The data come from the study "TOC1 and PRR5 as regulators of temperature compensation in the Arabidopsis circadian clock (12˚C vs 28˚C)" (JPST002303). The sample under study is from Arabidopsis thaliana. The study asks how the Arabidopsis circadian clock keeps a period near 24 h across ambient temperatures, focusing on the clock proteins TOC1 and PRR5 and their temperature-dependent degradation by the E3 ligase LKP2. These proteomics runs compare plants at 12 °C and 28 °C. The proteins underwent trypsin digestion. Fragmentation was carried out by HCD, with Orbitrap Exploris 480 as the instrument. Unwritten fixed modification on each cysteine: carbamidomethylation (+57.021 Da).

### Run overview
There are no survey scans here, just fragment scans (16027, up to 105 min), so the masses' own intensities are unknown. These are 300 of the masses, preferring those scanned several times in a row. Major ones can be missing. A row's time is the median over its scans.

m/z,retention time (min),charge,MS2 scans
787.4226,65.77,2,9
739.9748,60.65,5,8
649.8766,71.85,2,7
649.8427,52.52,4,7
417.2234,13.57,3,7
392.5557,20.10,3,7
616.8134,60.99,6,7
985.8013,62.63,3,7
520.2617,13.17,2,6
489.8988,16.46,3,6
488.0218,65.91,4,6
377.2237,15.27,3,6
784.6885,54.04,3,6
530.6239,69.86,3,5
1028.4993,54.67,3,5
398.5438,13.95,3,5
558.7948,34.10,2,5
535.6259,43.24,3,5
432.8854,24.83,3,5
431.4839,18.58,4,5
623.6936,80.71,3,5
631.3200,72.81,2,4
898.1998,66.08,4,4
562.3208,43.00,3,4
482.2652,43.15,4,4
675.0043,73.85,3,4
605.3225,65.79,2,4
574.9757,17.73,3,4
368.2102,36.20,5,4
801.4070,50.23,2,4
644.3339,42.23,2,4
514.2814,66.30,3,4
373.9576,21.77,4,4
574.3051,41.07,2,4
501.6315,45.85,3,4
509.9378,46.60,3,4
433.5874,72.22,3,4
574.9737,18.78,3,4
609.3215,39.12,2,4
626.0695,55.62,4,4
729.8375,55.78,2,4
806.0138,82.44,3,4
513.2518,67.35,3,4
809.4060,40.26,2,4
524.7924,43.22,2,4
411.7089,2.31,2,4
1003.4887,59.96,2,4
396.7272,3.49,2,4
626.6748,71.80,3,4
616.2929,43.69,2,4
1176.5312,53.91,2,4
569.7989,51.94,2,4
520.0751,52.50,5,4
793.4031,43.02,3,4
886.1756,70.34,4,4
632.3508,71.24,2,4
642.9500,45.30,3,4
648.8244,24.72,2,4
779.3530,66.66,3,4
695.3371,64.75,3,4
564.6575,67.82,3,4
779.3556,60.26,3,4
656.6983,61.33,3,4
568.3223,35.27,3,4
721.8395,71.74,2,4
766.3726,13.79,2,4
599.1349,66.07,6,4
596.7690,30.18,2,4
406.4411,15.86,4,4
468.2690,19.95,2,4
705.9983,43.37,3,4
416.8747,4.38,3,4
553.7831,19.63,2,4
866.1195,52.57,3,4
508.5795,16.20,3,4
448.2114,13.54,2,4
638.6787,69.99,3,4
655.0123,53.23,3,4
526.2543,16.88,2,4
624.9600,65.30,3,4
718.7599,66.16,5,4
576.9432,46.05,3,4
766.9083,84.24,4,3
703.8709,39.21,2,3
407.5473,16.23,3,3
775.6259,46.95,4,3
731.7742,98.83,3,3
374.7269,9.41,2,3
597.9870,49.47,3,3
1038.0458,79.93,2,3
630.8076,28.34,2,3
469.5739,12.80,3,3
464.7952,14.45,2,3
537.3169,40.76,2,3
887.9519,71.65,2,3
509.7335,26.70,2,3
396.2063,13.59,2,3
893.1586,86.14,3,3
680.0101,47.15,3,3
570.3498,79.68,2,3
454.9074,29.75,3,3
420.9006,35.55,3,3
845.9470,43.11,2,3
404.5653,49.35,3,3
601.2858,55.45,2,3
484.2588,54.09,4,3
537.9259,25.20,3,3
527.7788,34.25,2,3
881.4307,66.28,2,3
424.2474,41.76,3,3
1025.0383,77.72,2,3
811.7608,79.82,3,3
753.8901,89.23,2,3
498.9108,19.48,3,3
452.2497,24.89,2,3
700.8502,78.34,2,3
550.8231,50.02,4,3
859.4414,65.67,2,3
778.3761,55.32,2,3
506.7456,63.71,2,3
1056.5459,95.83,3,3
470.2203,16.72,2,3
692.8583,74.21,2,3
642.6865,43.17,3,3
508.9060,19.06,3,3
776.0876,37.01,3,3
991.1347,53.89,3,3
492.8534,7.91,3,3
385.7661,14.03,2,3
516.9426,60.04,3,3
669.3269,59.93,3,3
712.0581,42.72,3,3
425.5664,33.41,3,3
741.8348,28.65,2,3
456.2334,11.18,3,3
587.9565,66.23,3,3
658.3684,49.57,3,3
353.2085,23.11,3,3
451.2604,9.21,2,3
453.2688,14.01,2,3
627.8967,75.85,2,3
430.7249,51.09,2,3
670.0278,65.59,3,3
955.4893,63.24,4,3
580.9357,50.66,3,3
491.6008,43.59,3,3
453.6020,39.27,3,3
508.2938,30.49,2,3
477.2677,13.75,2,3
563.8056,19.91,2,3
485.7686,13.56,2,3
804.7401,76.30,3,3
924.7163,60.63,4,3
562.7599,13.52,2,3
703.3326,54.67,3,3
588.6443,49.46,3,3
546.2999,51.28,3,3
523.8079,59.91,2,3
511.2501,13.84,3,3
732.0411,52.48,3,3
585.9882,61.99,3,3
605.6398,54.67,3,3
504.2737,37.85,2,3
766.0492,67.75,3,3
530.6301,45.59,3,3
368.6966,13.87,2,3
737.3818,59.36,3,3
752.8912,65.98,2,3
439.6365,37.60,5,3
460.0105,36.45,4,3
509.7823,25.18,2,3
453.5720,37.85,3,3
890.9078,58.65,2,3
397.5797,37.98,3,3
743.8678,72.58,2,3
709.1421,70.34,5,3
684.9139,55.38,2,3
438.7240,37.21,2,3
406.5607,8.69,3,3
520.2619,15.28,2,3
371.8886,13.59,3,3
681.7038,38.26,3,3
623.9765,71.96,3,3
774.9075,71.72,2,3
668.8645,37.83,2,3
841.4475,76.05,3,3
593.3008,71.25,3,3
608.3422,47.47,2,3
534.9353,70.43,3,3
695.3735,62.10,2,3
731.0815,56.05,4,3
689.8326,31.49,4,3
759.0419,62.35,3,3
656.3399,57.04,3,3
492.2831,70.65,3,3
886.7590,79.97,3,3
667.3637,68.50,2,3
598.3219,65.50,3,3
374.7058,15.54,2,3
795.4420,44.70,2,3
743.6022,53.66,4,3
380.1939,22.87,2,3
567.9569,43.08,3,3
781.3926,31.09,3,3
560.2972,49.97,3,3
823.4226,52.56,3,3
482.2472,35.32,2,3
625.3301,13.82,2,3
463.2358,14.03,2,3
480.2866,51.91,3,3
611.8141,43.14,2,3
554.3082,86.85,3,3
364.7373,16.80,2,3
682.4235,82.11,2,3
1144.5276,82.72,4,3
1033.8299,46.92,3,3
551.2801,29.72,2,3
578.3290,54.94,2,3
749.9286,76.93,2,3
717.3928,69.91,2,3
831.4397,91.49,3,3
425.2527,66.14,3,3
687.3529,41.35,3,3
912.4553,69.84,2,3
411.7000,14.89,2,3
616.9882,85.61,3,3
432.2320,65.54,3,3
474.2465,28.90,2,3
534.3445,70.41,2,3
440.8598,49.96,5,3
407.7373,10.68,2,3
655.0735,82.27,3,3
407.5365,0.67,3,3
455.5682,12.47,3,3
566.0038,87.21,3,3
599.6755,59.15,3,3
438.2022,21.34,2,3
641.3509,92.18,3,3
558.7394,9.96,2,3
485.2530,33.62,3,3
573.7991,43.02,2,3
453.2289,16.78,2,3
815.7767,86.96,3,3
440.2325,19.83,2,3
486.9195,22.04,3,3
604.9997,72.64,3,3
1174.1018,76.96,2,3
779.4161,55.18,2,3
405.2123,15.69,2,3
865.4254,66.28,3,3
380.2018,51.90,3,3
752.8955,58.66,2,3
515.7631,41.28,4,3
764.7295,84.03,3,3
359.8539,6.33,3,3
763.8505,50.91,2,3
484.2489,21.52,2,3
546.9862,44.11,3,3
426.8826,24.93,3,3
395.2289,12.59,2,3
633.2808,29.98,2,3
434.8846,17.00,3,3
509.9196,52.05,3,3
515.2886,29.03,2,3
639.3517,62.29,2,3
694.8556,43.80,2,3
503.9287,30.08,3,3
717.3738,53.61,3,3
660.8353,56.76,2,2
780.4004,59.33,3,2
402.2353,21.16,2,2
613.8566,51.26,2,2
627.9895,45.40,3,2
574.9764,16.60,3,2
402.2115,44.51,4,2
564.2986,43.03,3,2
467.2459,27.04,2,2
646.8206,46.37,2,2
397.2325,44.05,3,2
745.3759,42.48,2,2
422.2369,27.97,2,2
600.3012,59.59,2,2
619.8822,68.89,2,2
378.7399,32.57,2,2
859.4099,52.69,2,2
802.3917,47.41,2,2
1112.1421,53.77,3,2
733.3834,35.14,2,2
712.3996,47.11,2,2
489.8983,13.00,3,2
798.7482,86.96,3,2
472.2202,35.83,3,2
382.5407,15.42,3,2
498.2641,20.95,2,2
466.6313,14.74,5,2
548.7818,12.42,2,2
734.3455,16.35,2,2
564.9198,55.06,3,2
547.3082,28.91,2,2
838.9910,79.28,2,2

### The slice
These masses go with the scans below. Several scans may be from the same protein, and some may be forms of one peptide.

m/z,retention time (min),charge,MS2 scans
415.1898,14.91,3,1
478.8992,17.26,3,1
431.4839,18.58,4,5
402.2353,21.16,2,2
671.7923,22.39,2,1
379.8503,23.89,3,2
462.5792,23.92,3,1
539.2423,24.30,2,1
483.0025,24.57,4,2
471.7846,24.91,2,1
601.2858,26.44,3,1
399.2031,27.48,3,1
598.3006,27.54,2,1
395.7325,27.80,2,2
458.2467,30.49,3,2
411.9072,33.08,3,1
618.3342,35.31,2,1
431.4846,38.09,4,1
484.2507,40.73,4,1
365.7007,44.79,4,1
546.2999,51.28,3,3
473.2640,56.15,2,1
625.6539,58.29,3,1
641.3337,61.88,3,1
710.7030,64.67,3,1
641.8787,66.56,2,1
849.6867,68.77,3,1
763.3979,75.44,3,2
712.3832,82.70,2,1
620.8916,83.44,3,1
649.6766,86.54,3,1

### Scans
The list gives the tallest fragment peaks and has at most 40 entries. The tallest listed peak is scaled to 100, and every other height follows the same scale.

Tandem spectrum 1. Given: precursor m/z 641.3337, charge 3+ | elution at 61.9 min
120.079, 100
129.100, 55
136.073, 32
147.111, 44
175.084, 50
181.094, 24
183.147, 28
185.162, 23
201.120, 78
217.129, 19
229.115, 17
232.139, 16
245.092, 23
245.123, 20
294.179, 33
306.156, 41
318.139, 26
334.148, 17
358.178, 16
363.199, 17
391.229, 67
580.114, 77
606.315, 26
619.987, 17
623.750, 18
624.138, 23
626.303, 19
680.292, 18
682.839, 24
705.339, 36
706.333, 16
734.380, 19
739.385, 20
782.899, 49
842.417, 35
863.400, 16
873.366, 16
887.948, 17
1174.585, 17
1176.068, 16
ID: M(+15.99)PISLLNRPYDSQPFK - very strong
Peak labels:
| m/z | ion |
|---|---|
| 120.079 | immonium F |
| 129.100 | y1-18 |
| 136.073 | immonium Y |
| 147.111 | y1 |
| 181.094 | b2-64 |
| 245.092 | b2 |
| 294.179 | y2 |
| 358.178 | b3 |
| 391.229 | y3 |
| 606.315 | y5 |
| 626.303 | y10^2 |
| 682.839 | y11^2 |
| 739.385 | y12^2 |
| 782.899 | y13^2 |

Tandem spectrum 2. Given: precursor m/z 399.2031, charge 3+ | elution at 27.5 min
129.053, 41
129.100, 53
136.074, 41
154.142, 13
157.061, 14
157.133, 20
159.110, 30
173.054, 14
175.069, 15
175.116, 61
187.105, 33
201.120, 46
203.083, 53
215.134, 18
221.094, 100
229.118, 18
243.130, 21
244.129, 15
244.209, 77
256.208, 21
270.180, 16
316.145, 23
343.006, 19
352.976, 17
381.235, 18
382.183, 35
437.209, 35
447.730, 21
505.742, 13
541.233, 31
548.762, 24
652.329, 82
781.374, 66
ID: VSDLESKFDR - very strong
Peak labels:
| m/z | ion |
|---|---|
| 159.110 | a2 |
| 175.116 | y1 |
| 187.105 | b2 |
| 316.145 | internal SDL |
| 382.183 | y6-18^2 |
| 437.209 | y3 |
| 447.730 | y7^2 |
| 548.762 | y9^2 |
| 652.329 | y5 |
| 781.374 | y6 |

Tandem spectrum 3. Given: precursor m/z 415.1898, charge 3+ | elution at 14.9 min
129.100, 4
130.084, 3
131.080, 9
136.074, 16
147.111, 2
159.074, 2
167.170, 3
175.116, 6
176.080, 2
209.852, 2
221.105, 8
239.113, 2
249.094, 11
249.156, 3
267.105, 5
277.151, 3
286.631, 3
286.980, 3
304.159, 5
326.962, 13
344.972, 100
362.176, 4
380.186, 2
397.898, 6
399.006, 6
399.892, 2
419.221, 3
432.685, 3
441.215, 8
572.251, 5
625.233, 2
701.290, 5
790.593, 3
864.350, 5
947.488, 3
ID: EHIYEMHER - very strong
Peak labels:
| m/z | ion |
|---|---|
| 136.074 | immonium Y |
| 175.116 | y1 |
| 239.113 | a2 |
| 249.094 | b2-18 |
| 267.105 | b2 |
| 286.631 | y4^2 |
| 304.159 | y2 |
| 362.176 | b3-18 |
| 380.186 | b3 |
| 432.685 | y6^2 |
| 441.215 | y3 |
| 572.251 | y4 |
| 701.290 | y5 |
| 864.350 | y6 |

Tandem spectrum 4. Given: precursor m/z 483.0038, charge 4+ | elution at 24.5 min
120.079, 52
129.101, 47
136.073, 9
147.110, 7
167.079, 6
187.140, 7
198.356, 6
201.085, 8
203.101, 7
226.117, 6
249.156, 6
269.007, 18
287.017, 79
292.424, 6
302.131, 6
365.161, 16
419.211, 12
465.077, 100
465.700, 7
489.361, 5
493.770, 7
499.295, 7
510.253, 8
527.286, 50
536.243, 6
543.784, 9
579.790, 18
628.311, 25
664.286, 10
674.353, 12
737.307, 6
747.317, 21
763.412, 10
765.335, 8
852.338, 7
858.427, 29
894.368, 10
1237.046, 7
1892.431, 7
ID: QRIEFPGDKPKENNTR - strong
Peak labels:
| m/z | ion |
|---|---|
| 120.079 | immonium F |
| 419.211 | y11^3 |
| 493.770 | y8^2 |
| 499.295 | a4 |
| 510.253 | b4-17 |
| 527.286 | b4 |
| 579.790 | y10^2 |
| 628.311 | y11^2 |
| 674.353 | b5 |
| 858.427 | y7 |

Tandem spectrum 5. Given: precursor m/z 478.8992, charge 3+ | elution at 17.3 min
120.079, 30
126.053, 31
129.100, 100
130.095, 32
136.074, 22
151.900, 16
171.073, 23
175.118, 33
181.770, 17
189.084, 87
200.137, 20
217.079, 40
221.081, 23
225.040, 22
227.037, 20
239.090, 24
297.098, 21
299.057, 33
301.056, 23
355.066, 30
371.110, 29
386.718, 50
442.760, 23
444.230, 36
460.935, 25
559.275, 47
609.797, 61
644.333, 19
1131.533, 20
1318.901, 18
ID: SETTEDGGDVIRR - strong
Peak labels:
| m/z | ion |
|---|---|
| 175.118 | y1 |
| 189.084 | a2 |
| 217.079 | b2 |
| 386.718 | y7^2 |
| 444.230 | y8^2 |
| 559.275 | y10^2 |
| 609.797 | y11^2 |

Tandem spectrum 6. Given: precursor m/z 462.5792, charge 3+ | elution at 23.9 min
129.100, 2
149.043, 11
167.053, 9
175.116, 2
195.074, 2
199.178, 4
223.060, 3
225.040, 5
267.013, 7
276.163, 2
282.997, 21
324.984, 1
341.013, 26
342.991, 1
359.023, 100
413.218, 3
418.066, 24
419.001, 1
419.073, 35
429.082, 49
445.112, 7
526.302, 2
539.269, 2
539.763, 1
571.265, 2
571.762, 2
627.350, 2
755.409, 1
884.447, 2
ID: LLQM(+15.99)EQTLHTR - strong
Peak labels:
| m/z | ion |
|---|---|
| 175.116 | y1 |
| 199.178 | a2 |
| 276.163 | y2 |
| 413.218 | y3 |
| 526.302 | y4 |
| 571.265 | y9-18^2 |
| 571.762 | y9-17^2 |
| 627.350 | y5 |
| 755.409 | y6 |
| 884.447 | y7 |

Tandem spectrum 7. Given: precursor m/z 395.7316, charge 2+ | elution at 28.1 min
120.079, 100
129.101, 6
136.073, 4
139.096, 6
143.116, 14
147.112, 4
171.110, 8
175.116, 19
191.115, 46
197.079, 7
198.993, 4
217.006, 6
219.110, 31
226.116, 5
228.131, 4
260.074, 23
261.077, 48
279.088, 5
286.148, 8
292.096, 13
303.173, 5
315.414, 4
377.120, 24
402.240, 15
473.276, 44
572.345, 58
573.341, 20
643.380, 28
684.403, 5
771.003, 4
ID: FAVAVQR - very strong
Peak labels:
| m/z | ion |
|---|---|
| 120.079 | immonium F |
| 143.116 | internal AV-28 |
| 171.110 | internal AV |
| 175.116 | y1 |
| 191.115 | a2 |
| 219.110 | b2 |
| 228.131 | internal VQ |
| 286.148 | y2-17 |
| 303.173 | y2 |
| 402.240 | y3 |
| 473.276 | y4 |
| 572.345 | y5 |
| 643.380 | y6 |

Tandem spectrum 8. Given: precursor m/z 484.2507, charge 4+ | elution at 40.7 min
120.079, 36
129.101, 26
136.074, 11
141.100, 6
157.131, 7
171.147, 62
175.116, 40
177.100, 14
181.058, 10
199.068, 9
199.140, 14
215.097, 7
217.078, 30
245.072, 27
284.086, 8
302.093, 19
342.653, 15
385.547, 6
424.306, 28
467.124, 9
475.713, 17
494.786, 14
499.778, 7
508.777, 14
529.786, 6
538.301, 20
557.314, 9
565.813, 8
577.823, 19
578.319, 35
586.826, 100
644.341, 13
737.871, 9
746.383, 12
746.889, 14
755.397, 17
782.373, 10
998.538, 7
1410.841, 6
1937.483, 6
ID: VVDEGFDPSYGARPLRR - strong
Peak labels:
| m/z | ion |
|---|---|
| 120.079 | immonium F |
| 136.074 | immonium Y |
| 171.147 | a2 |
| 175.116 | y1 |
| 199.140 | b2 |
| 217.078 | internal DE-28 |
| 245.072 | internal DE |
| 302.093 | internal DEG |
| 494.786 | y8^2 |
| 529.786 | y9-17^2 |
| 538.301 | y9^2 |
| 577.823 | y10-18^2 |
| 578.319 | y10-17^2 |
| 586.826 | y10^2 |
| 644.341 | y11^2 |
| 737.871 | y13-17^2 |
| 746.383 | y13^2 |
| 746.889 | y13^2 13C |

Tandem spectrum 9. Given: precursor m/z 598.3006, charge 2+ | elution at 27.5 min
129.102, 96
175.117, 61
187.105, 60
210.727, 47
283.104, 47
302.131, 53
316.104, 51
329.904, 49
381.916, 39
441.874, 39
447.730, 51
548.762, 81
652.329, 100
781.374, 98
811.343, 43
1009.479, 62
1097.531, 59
Same neutral mass as scan 2, at another charge and at about the same time. The peaks in common include that scan's b2, y1, y5, y6, y7^2 and y9^2.
ID: VSDLESKFDR - very strong
Peak labels:
| m/z | ion |
|---|---|
| 175.117 | y1 |
| 187.105 | b2 |
| 302.131 | b3 |
| 447.730 | y7^2 |
| 548.762 | y9^2 |
| 652.329 | y5 |
| 781.374 | y6 |
| 1009.479 | y8 |

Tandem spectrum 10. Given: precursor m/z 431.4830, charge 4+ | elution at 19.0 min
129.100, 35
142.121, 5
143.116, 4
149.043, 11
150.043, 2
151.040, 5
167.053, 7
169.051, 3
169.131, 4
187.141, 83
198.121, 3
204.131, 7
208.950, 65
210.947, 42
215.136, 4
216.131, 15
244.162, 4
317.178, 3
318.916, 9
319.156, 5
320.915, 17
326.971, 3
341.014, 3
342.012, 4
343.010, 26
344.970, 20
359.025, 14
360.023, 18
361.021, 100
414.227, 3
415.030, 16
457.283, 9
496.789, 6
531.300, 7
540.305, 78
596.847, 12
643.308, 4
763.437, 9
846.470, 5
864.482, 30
ID: SKQSNVSEHLVEIPR - weak
Peak labels:
| m/z | ion |
|---|---|
| 198.121 | b2-18 |
| 216.131 | b2 |
| 496.789 | y8^2 |
| 531.300 | y9-18^2 |
| 540.305 | y9^2 |
| 846.470 | y7-17 |

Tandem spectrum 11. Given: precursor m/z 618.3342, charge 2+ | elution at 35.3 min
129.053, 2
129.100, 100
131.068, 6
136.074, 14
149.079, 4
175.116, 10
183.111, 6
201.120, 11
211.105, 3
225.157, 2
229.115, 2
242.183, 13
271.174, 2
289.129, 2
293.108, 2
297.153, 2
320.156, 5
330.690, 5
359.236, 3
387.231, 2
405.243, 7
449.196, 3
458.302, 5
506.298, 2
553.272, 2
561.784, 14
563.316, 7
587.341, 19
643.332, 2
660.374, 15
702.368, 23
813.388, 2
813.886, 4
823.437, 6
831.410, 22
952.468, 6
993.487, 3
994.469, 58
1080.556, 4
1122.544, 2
ID: KLSFSPYTHR - strong
Peak labels:
| m/z | ion |
|---|---|
| 136.074 | immonium Y |
| 175.116 | y1 |
| 225.157 | b2-17 |
| 242.183 | b2 |
| 330.690 | b6^2 |
| 563.316 | b5 |
| 643.332 | b6-17 |
| 660.374 | b6 |
| 823.437 | b7 |
| 994.469 | y8 |

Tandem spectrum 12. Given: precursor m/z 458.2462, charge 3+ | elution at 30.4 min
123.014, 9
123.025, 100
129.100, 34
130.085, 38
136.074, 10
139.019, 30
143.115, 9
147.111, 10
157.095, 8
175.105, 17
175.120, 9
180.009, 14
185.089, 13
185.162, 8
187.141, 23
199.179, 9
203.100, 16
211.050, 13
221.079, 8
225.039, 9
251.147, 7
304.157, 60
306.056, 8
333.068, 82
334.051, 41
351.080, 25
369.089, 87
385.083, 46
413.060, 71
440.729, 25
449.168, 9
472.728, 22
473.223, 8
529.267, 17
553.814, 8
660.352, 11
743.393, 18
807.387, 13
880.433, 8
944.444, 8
ID: TTLLHM(+15.99)LKDER - very strong
Peak labels:
| m/z | ion |
|---|---|
| 175.105 | a2 |
| 175.120 | y1 |
| 185.089 | b2-18 |
| 203.100 | b2 |
| 304.157 | y2 |
| 440.729 | y7-64^2 |
| 472.728 | y7^2 |
| 529.267 | y8^2 |
| 660.352 | y5 |
| 743.393 | y6-64 |
| 807.387 | y6 |
| 944.444 | y7 |

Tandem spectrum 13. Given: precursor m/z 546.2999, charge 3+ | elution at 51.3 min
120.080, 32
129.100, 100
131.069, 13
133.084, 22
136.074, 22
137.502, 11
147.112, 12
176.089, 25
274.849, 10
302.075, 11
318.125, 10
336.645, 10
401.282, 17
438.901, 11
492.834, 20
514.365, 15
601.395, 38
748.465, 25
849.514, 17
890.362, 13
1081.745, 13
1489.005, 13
ID: KSEEGEKTFSILLR - strong
Peak labels:
| m/z | ion |
|---|---|
| 120.080 | immonium F |
| 401.282 | y3 |
| 514.365 | y4 |
| 601.395 | y5 |
| 748.465 | y6 |
| 849.514 | y7 |

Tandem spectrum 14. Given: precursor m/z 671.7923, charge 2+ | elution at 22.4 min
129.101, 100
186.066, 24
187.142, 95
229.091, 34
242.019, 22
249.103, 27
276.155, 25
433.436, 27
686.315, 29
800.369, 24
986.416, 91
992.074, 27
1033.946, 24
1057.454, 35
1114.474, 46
ID: NNGAGENYNSFR - strong
Peak labels:
| m/z | ion |
|---|---|
| 229.091 | b2 |
| 686.315 | y5 |
| 986.416 | y8 |
| 1057.454 | y9 |
| 1114.474 | y10 |

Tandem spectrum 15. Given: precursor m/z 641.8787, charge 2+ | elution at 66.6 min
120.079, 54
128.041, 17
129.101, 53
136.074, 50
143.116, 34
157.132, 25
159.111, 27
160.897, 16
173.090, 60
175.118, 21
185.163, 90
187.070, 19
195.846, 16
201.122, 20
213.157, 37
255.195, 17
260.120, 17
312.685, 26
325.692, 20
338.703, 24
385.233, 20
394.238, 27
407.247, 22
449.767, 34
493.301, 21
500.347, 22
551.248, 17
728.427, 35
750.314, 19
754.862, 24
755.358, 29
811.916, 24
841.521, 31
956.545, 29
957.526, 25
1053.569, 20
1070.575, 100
ID: LVNDLNNVLLR - very strong
Peak labels:
| m/z | ion |
|---|---|
| 175.118 | y1 |
| 185.163 | a2 |
| 213.157 | b2 |
| 500.347 | y4 |
| 728.427 | y6 |
| 841.521 | y7 |
| 956.545 | y8 |
| 1053.569 | y9-17 |
| 1070.575 | y9 |

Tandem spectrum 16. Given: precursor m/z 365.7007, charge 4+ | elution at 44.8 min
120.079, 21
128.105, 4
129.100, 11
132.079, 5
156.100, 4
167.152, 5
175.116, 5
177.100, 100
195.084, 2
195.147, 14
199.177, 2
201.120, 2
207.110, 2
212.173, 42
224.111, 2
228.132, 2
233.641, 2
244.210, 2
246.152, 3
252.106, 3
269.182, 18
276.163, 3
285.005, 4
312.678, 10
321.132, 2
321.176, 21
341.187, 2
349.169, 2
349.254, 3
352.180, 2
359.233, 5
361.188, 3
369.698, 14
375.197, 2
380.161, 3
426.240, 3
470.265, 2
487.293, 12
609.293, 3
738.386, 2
ID: FKAFDLGGHQIAR - very strong
Peak labels:
| m/z | ion |
|---|---|
| 120.079 | immonium F |
| 175.116 | y1 |
| 228.132 | internal LGG |
| 246.152 | y2 |
| 252.106 | internal GGH |
| 276.163 | b2 |
| 312.678 | y5^2 |
| 341.187 | y6^2 |
| 359.233 | y3 |
| 361.188 | y7-17^2 |
| 369.698 | y7^2 |
| 380.161 | internal GGHQ |
| 426.240 | y8^2 |
| 470.265 | y4-17 |
| 487.293 | y4 |
| 609.293 | b5 |
| 738.386 | y7 |

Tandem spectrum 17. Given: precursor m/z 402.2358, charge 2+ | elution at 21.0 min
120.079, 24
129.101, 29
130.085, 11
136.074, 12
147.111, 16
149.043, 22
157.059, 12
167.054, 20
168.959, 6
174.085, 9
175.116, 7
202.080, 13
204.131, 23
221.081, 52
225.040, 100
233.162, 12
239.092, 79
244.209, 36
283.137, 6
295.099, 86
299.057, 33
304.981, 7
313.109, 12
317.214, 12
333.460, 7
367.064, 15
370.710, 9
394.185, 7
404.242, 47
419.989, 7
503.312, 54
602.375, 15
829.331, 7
ID: NSVVSLGK - very strong
Peak labels:
| m/z | ion |
|---|---|
| 129.101 | y1-18 |
| 130.085 | y1-17 |
| 147.111 | y1 |
| 174.085 | a2 |
| 202.080 | b2 |
| 204.131 | y2 |
| 283.137 | b3-18 |
| 317.214 | y3 |
| 404.242 | y4 |
| 503.312 | y5 |
| 602.375 | y6 |

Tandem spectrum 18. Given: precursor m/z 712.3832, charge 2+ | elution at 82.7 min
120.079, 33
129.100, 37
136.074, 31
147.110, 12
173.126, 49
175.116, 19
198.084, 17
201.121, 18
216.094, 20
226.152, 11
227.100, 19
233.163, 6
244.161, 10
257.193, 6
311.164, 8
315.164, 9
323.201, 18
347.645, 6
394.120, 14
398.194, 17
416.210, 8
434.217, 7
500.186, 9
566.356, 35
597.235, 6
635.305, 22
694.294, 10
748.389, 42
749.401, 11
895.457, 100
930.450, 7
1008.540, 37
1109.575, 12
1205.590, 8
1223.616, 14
ID: SINTLFLTEMVR - very strong
Peak labels:
| m/z | ion |
|---|---|
| 120.079 | immonium F |
| 173.126 | a2 |
| 175.116 | y1 |
| 198.084 | internal NT-18 |
| 201.121 | b2 |
| 216.094 | internal NT |
| 315.164 | b3 |
| 398.194 | b4-18 |
| 416.210 | b4 |
| 635.305 | y5 |
| 748.389 | y6 |
| 895.457 | y7 |
| 1008.540 | y8 |
| 1109.575 | y9 |
| 1223.616 | y10 |

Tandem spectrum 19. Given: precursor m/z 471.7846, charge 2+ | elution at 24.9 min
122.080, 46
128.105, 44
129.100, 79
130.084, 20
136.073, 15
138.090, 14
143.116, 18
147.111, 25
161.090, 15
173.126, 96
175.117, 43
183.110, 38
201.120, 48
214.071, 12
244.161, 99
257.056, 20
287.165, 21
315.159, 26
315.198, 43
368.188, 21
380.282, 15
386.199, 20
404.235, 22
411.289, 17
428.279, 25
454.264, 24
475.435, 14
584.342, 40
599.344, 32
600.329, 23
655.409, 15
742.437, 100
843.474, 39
ID: VTSGGIIAPK - very strong
Peak labels:
| m/z | ion |
|---|---|
| 129.100 | y1-18 |
| 130.084 | y1-17 |
| 147.111 | y1 |
| 173.126 | a2 |
| 183.110 | b2-18 |
| 201.120 | b2 |
| 244.161 | y2 |
| 315.198 | y3 |
| 428.279 | y4 |
| 655.409 | y7 |
| 742.437 | y8 |
| 843.474 | y9 |

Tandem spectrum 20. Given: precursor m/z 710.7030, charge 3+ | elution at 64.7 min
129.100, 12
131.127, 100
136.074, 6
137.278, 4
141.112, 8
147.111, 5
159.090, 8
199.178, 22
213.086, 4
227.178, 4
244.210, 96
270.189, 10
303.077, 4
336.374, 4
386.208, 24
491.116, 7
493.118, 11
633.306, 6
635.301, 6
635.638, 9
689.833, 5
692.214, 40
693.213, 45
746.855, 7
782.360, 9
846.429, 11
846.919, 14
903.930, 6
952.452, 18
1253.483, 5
ID: LIPDKANLGFRFPCDGPGR - strong
Peak labels:
| m/z | ion |
|---|---|
| 199.178 | a2 |
| 227.178 | b2 |
| 386.208 | y4 |
| 633.306 | y11^2 |
| 689.833 | y12^2 |
| 746.855 | y13^2 |
| 782.360 | y14^2 |
| 846.429 | y15^2 |
| 903.930 | y16^2 |
| 952.452 | y17^2 |

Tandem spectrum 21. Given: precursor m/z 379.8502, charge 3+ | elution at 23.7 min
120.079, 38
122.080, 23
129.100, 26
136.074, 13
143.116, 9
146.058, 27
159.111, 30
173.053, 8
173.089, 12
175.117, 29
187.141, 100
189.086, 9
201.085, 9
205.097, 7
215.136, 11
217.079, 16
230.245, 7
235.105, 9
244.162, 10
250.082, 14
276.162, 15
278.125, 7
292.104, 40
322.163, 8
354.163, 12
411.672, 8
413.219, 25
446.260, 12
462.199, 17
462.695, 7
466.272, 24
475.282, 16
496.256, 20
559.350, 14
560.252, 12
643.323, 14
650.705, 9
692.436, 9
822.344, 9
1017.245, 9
ID: TLTDFM(+15.99)HTR - very strong
Peak labels:
| m/z | ion |
|---|---|
| 120.079 | immonium F |
| 175.117 | y1 |
| 187.141 | a2 |
| 215.136 | b2 |
| 276.162 | y2 |
| 322.163 | y5-64^2 |
| 354.163 | y5^2 |
| 411.672 | y6^2 |
| 413.219 | y3 |
| 462.199 | y7^2 |
| 496.256 | y4-64 |
| 560.252 | y4 |
| 643.323 | y5-64 |
| 822.344 | y6 |

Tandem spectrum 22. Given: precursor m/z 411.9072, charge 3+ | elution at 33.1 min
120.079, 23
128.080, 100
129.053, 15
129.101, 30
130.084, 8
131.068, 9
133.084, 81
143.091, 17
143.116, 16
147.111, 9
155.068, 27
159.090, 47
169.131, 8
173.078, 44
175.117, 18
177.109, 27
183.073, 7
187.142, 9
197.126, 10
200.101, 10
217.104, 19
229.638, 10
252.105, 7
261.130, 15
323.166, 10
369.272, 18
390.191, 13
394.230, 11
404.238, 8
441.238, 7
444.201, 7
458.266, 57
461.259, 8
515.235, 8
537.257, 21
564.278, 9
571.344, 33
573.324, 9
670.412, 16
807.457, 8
ID: AQINHVLPVSR - very strong
Peak labels:
| m/z | ion |
|---|---|
| 175.117 | y1 |
| 183.073 | b2-17 |
| 200.101 | b2 |
| 229.638 | y4^2 |
| 323.166 | b6-18^2 |
| 404.238 | y7^2 |
| 441.238 | y4-17 |
| 458.266 | y4 |
| 461.259 | y8^2 |
| 564.278 | b5 |
| 571.344 | y5 |
| 573.324 | y10-17^2 |
| 670.412 | y6 |
| 807.457 | y7 |

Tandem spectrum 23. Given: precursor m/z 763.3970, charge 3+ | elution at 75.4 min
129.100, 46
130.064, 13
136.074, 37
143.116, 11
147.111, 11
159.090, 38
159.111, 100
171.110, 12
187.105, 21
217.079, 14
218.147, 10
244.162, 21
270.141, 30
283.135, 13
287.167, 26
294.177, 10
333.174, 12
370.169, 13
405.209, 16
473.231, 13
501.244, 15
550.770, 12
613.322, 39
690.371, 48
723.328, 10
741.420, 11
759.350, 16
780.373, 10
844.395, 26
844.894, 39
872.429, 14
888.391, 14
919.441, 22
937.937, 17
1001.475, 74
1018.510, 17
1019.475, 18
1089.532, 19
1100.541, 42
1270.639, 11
ID: IATSRDDIEVVAVNDPFIDAK - strong
Peak labels:
| m/z | ion |
|---|---|
| 129.100 | y1-18 |
| 147.111 | y1 |
| 218.147 | y2 |
| 333.174 | y3 |
| 473.231 | internal DPFI |
| 501.244 | b9^2 |
| 550.770 | b10^2 |
| 690.371 | y6 |
| 759.350 | b7 |
| 872.429 | b8 |
| 919.441 | y8 |
| 1001.475 | b9 |
| 1018.510 | y9 |
| 1089.532 | y10 |
| 1100.541 | b10 |
| 1270.639 | b12 |

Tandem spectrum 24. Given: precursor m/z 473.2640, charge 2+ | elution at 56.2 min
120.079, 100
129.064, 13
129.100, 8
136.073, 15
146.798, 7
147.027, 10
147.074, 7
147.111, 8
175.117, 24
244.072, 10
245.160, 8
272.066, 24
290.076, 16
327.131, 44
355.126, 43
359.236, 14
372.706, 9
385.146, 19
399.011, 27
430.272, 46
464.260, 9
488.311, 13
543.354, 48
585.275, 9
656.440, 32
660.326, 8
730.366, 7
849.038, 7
ID: ECLLAALR - very strong
Peak labels:
| m/z | ion |
|---|---|
| 175.117 | y1 |
| 272.066 | b2-18 |
| 290.076 | b2 |
| 359.236 | y3 |
| 385.146 | b3-18 |
| 430.272 | y4 |
| 543.354 | y5 |
| 656.440 | y6 |

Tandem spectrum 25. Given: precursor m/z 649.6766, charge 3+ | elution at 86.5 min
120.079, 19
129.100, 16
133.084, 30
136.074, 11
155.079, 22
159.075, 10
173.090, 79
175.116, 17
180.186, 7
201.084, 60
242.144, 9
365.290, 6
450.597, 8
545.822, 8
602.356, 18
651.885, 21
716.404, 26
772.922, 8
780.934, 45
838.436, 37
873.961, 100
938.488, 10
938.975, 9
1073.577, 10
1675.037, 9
ID: AEADEEVLQILELYRR - strong
Peak labels:
| m/z | ion |
|---|---|
| 136.074 | immonium Y |
| 173.090 | a2 |
| 175.116 | y1 |
| 201.084 | b2 |
| 545.822 | y8^2 |
| 602.356 | y9^2 |
| 651.885 | y10^2 |
| 716.404 | y11^2 |
| 780.934 | y12^2 |
| 838.436 | y13^2 |
| 873.961 | y14^2 |
| 938.488 | y15^2 |
| 1073.577 | y8-17 |

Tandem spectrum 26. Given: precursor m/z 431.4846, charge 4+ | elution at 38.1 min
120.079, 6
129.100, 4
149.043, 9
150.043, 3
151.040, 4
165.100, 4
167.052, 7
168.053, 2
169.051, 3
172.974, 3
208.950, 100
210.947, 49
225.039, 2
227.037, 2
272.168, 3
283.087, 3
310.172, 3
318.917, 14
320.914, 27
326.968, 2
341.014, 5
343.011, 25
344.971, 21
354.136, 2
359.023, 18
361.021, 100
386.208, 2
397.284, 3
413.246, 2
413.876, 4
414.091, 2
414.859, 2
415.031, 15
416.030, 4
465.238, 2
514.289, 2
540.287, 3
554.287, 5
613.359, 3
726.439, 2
ID: SKQSNVSEHLVEIPR - strong
Peak labels:
| m/z | ion |
|---|---|
| 272.168 | y2 |
| 514.289 | y4 |
| 540.287 | y9^2 |
| 613.359 | y5 |
| 726.439 | y6 |

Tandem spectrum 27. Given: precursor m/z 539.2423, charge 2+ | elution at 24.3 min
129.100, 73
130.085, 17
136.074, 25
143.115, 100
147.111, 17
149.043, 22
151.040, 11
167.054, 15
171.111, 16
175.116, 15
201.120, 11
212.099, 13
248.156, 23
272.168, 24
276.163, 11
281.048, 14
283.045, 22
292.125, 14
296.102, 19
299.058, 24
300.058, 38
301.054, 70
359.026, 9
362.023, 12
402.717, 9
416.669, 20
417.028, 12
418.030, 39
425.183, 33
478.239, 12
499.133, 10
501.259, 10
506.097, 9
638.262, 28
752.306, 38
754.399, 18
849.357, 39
ID: LDPNCMATR - very strong
Peak labels:
| m/z | ion |
|---|---|
| 175.116 | y1 |
| 201.120 | a2 |
| 276.163 | y2 |
| 416.669 | y7-17^2 |
| 425.183 | y7^2 |
| 478.239 | y4 |
| 638.262 | y5 |
| 752.306 | y6 |
| 849.357 | y7 |

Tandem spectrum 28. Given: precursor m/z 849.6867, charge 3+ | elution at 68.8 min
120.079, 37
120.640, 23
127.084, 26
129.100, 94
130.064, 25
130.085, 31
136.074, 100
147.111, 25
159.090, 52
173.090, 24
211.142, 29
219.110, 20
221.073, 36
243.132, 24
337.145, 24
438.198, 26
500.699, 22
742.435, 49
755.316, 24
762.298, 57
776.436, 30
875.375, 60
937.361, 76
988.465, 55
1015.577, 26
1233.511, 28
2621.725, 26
ID: RDPYDDLLEDNYTPPSSSSSSSD - strong
Peak labels:
| m/z | ion |
|---|---|
| 136.074 | immonium Y |
| 221.073 | y2 |
| 243.132 | internal LE |
| 438.198 | b7^2 |
| 755.316 | b12^2 |
| 762.298 | b6 |
| 875.375 | b7 |
| 937.361 | y10 |
| 988.465 | b8 |

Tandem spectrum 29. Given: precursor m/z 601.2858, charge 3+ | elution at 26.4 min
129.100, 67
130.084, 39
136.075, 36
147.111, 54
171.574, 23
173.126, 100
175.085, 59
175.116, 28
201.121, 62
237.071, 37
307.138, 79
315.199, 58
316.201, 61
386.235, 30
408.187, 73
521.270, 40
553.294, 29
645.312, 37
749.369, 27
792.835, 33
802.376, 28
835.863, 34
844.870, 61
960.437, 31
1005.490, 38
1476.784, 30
ID: LSNEESHQEGGILTCK - strong
Peak labels:
| m/z | ion |
|---|---|
| 129.100 | y1-18 |
| 130.084 | y1-17 |
| 147.111 | y1 |
| 173.126 | a2 |
| 201.121 | b2 |
| 307.138 | y2 |
| 408.187 | y3 |
| 521.270 | y4 |
| 792.835 | y14-17^2 |
| 835.863 | y15-18^2 |
| 844.870 | y15^2 |
| 1005.490 | y9 |

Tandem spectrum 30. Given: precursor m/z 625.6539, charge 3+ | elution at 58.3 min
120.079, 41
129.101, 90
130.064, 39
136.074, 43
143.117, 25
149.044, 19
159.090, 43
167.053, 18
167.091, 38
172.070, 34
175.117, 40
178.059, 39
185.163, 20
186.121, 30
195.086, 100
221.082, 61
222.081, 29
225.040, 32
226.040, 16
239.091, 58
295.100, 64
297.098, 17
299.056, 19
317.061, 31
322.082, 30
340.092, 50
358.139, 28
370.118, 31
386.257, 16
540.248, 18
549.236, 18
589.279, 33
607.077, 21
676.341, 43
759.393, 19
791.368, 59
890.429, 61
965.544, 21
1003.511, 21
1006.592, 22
ID: GHYTVGKEIVDLCLDR - strong
Peak labels:
| m/z | ion |
|---|---|
| 136.074 | immonium Y |
| 167.091 | a2 |
| 175.117 | y1 |
| 195.086 | b2 |
| 540.248 | b5-18 |
| 676.341 | y5 |
| 759.393 | y13^2 |
| 791.368 | y6 |
| 890.429 | y7 |
| 1003.511 | y8 |

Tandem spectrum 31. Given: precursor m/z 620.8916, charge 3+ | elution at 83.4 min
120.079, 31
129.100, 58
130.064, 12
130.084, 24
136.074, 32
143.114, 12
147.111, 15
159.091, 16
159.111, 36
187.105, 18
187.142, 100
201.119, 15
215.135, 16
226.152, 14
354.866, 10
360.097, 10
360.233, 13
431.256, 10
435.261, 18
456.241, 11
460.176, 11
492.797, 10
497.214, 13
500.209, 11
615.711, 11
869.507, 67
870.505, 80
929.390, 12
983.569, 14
ID: none found

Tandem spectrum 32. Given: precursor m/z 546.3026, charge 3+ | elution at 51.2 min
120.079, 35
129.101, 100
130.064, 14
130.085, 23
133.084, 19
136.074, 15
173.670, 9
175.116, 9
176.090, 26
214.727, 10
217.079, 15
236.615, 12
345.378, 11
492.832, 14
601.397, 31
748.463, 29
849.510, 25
The same precursor as scan 13 and at about the same time. The peaks in common include that scan's y5, y6 and y7.
ID: KSEEGEKTFSILLR - strong
Peak labels:
| m/z | ion |
|---|---|
| 120.079 | immonium F |
| 175.116 | y1 |
| 601.397 | y5 |
| 748.463 | y6 |
| 849.510 | y7 |

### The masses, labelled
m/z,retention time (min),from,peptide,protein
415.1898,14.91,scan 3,EHIYEMHER,hypothetical protein (A0A178W1I8)
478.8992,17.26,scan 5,SETTEDGGDVIRR,Dentin sialophosphoprotein-like protein (Q9FGR1)
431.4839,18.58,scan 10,SKQSNVSEHLVEIPR (uncertain),"REC1, if the peptide is right"
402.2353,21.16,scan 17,NSVVSLGK,REC1
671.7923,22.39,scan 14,NNGAGENYNSFR,Dentin sialophosphoprotein-like protein (Q9FGR1)
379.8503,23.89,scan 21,TLTDFM(+15.99)HTR,REC1 (or a close relative)
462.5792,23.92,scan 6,LLQM(+15.99)EQTLHTR,CLPC2
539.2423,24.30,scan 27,LDPNCMATR,Tetratricopeptide repeat (TPR)-containing protein (A0A5S9YHS6)
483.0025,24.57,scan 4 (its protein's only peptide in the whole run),QRIEFPGDKPKENNTR,BBX19 (rests on one peptide)
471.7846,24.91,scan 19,VTSGGIIAPK,Dentin sialophosphoprotein-like protein (Q9FGR1)
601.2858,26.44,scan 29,LSNEESHQEGGILTCK,Tetratricopeptide repeat (TPR)-containing protein (A0A5S9YHS6)
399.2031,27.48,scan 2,VSDLESKFDR,BAG7
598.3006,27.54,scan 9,VSDLESKFDR,BAG7
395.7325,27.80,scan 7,FAVAVQR,Tetratricopeptide repeat (TPR)-containing protein (A0A5S9YHS6)
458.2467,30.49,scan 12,TTLLHM(+15.99)LKDER,SAR1B (or a close relative)
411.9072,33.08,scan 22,AQINHVLPVSR,Dentin sialophosphoprotein-like protein (Q9FGR1)
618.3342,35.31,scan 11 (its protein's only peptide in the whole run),KLSFSPYTHR,TRFL3 (rests on one peptide)
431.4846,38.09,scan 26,SKQSNVSEHLVEIPR,REC1
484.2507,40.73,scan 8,VVDEGFDPSYGARPLRR,CLPC2
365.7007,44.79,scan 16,FKAFDLGGHQIAR,SAR1B (or a close relative)
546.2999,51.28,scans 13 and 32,KSEEGEKTFSILLR,REC1
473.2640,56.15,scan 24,ECLLAALR,Tetratricopeptide repeat (TPR)-containing protein (A0A5S9YHS6)
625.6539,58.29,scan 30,GHYTVGKEIVDLCLDR,TUBA5
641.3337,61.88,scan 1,M(+15.99)PISLLNRPYDSQPFK,REC1
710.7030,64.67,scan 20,LIPDKANLGFRFPCDGPGR,psaA
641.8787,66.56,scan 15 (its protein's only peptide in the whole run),LVNDLNNVLLR,ER membrane protein complex subunit 1 (A0A7G2FBW7) (rests on one peptide)
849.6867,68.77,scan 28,RDPYDDLLEDNYTPPSSSSSSSD,hypothetical protein (A0A178W1I8)
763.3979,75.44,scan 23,IATSRDDIEVVAVNDPFIDAK,GAPCP1
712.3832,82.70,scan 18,SINTLFLTEMVR,At1g79010
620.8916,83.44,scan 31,unassigned,-
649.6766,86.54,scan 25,AEADEEVLQILELYRR,At3g62120

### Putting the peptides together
- Scans 1, 13, 17, 21, 26 and 32: 5 peptides of Protein REDUCED CHLOROPLAST COVERAGE 1 (REC1, F4HS99). These scans cover residues 705-713, 1163-1177, 1389-1396, 1741-1754 and 1765-1780 of its 1797 residues. 1 of the peptides could also come from a close relative. Scan 10 may belong here too.
- Scans 3 and 28: 2 peptides of hypothetical protein (AXX17_At1g61270, A0A178W1I8). These scans cover residues 28-36 and 76-98 of its 98 residues.
- Scans 5, 14, 19 and 22: 4 peptides of Dentin sialophosphoprotein-like protein (At5g52530, Q9FGR1). These scans cover residues 111-121, 243-252, 726-737 and 795-807 of its 828 residues.
- Scans 6 and 8: 2 peptides of Chaperone protein ClpC2, chloroplastic (CLPC2, Q9SXJ7). These scans cover residues 620-630 and 875-891 of its 952 residues.
- Scans 7, 24, 27 and 29: 4 peptides of Tetratricopeptide repeat (TPR)-containing protein (C24_LOCUS26457, A0A5S9YHS6). These scans cover residues 56-71, 341-348 and 383-398 of its 649 residues.
- Scans 12 and 16: 2 peptides of Small COPII coat GTPase SAR1B (SAR1B, Q01474). These scans cover residues 34-44 and 66-78 of its 193 residues. Each could also come from a close relative.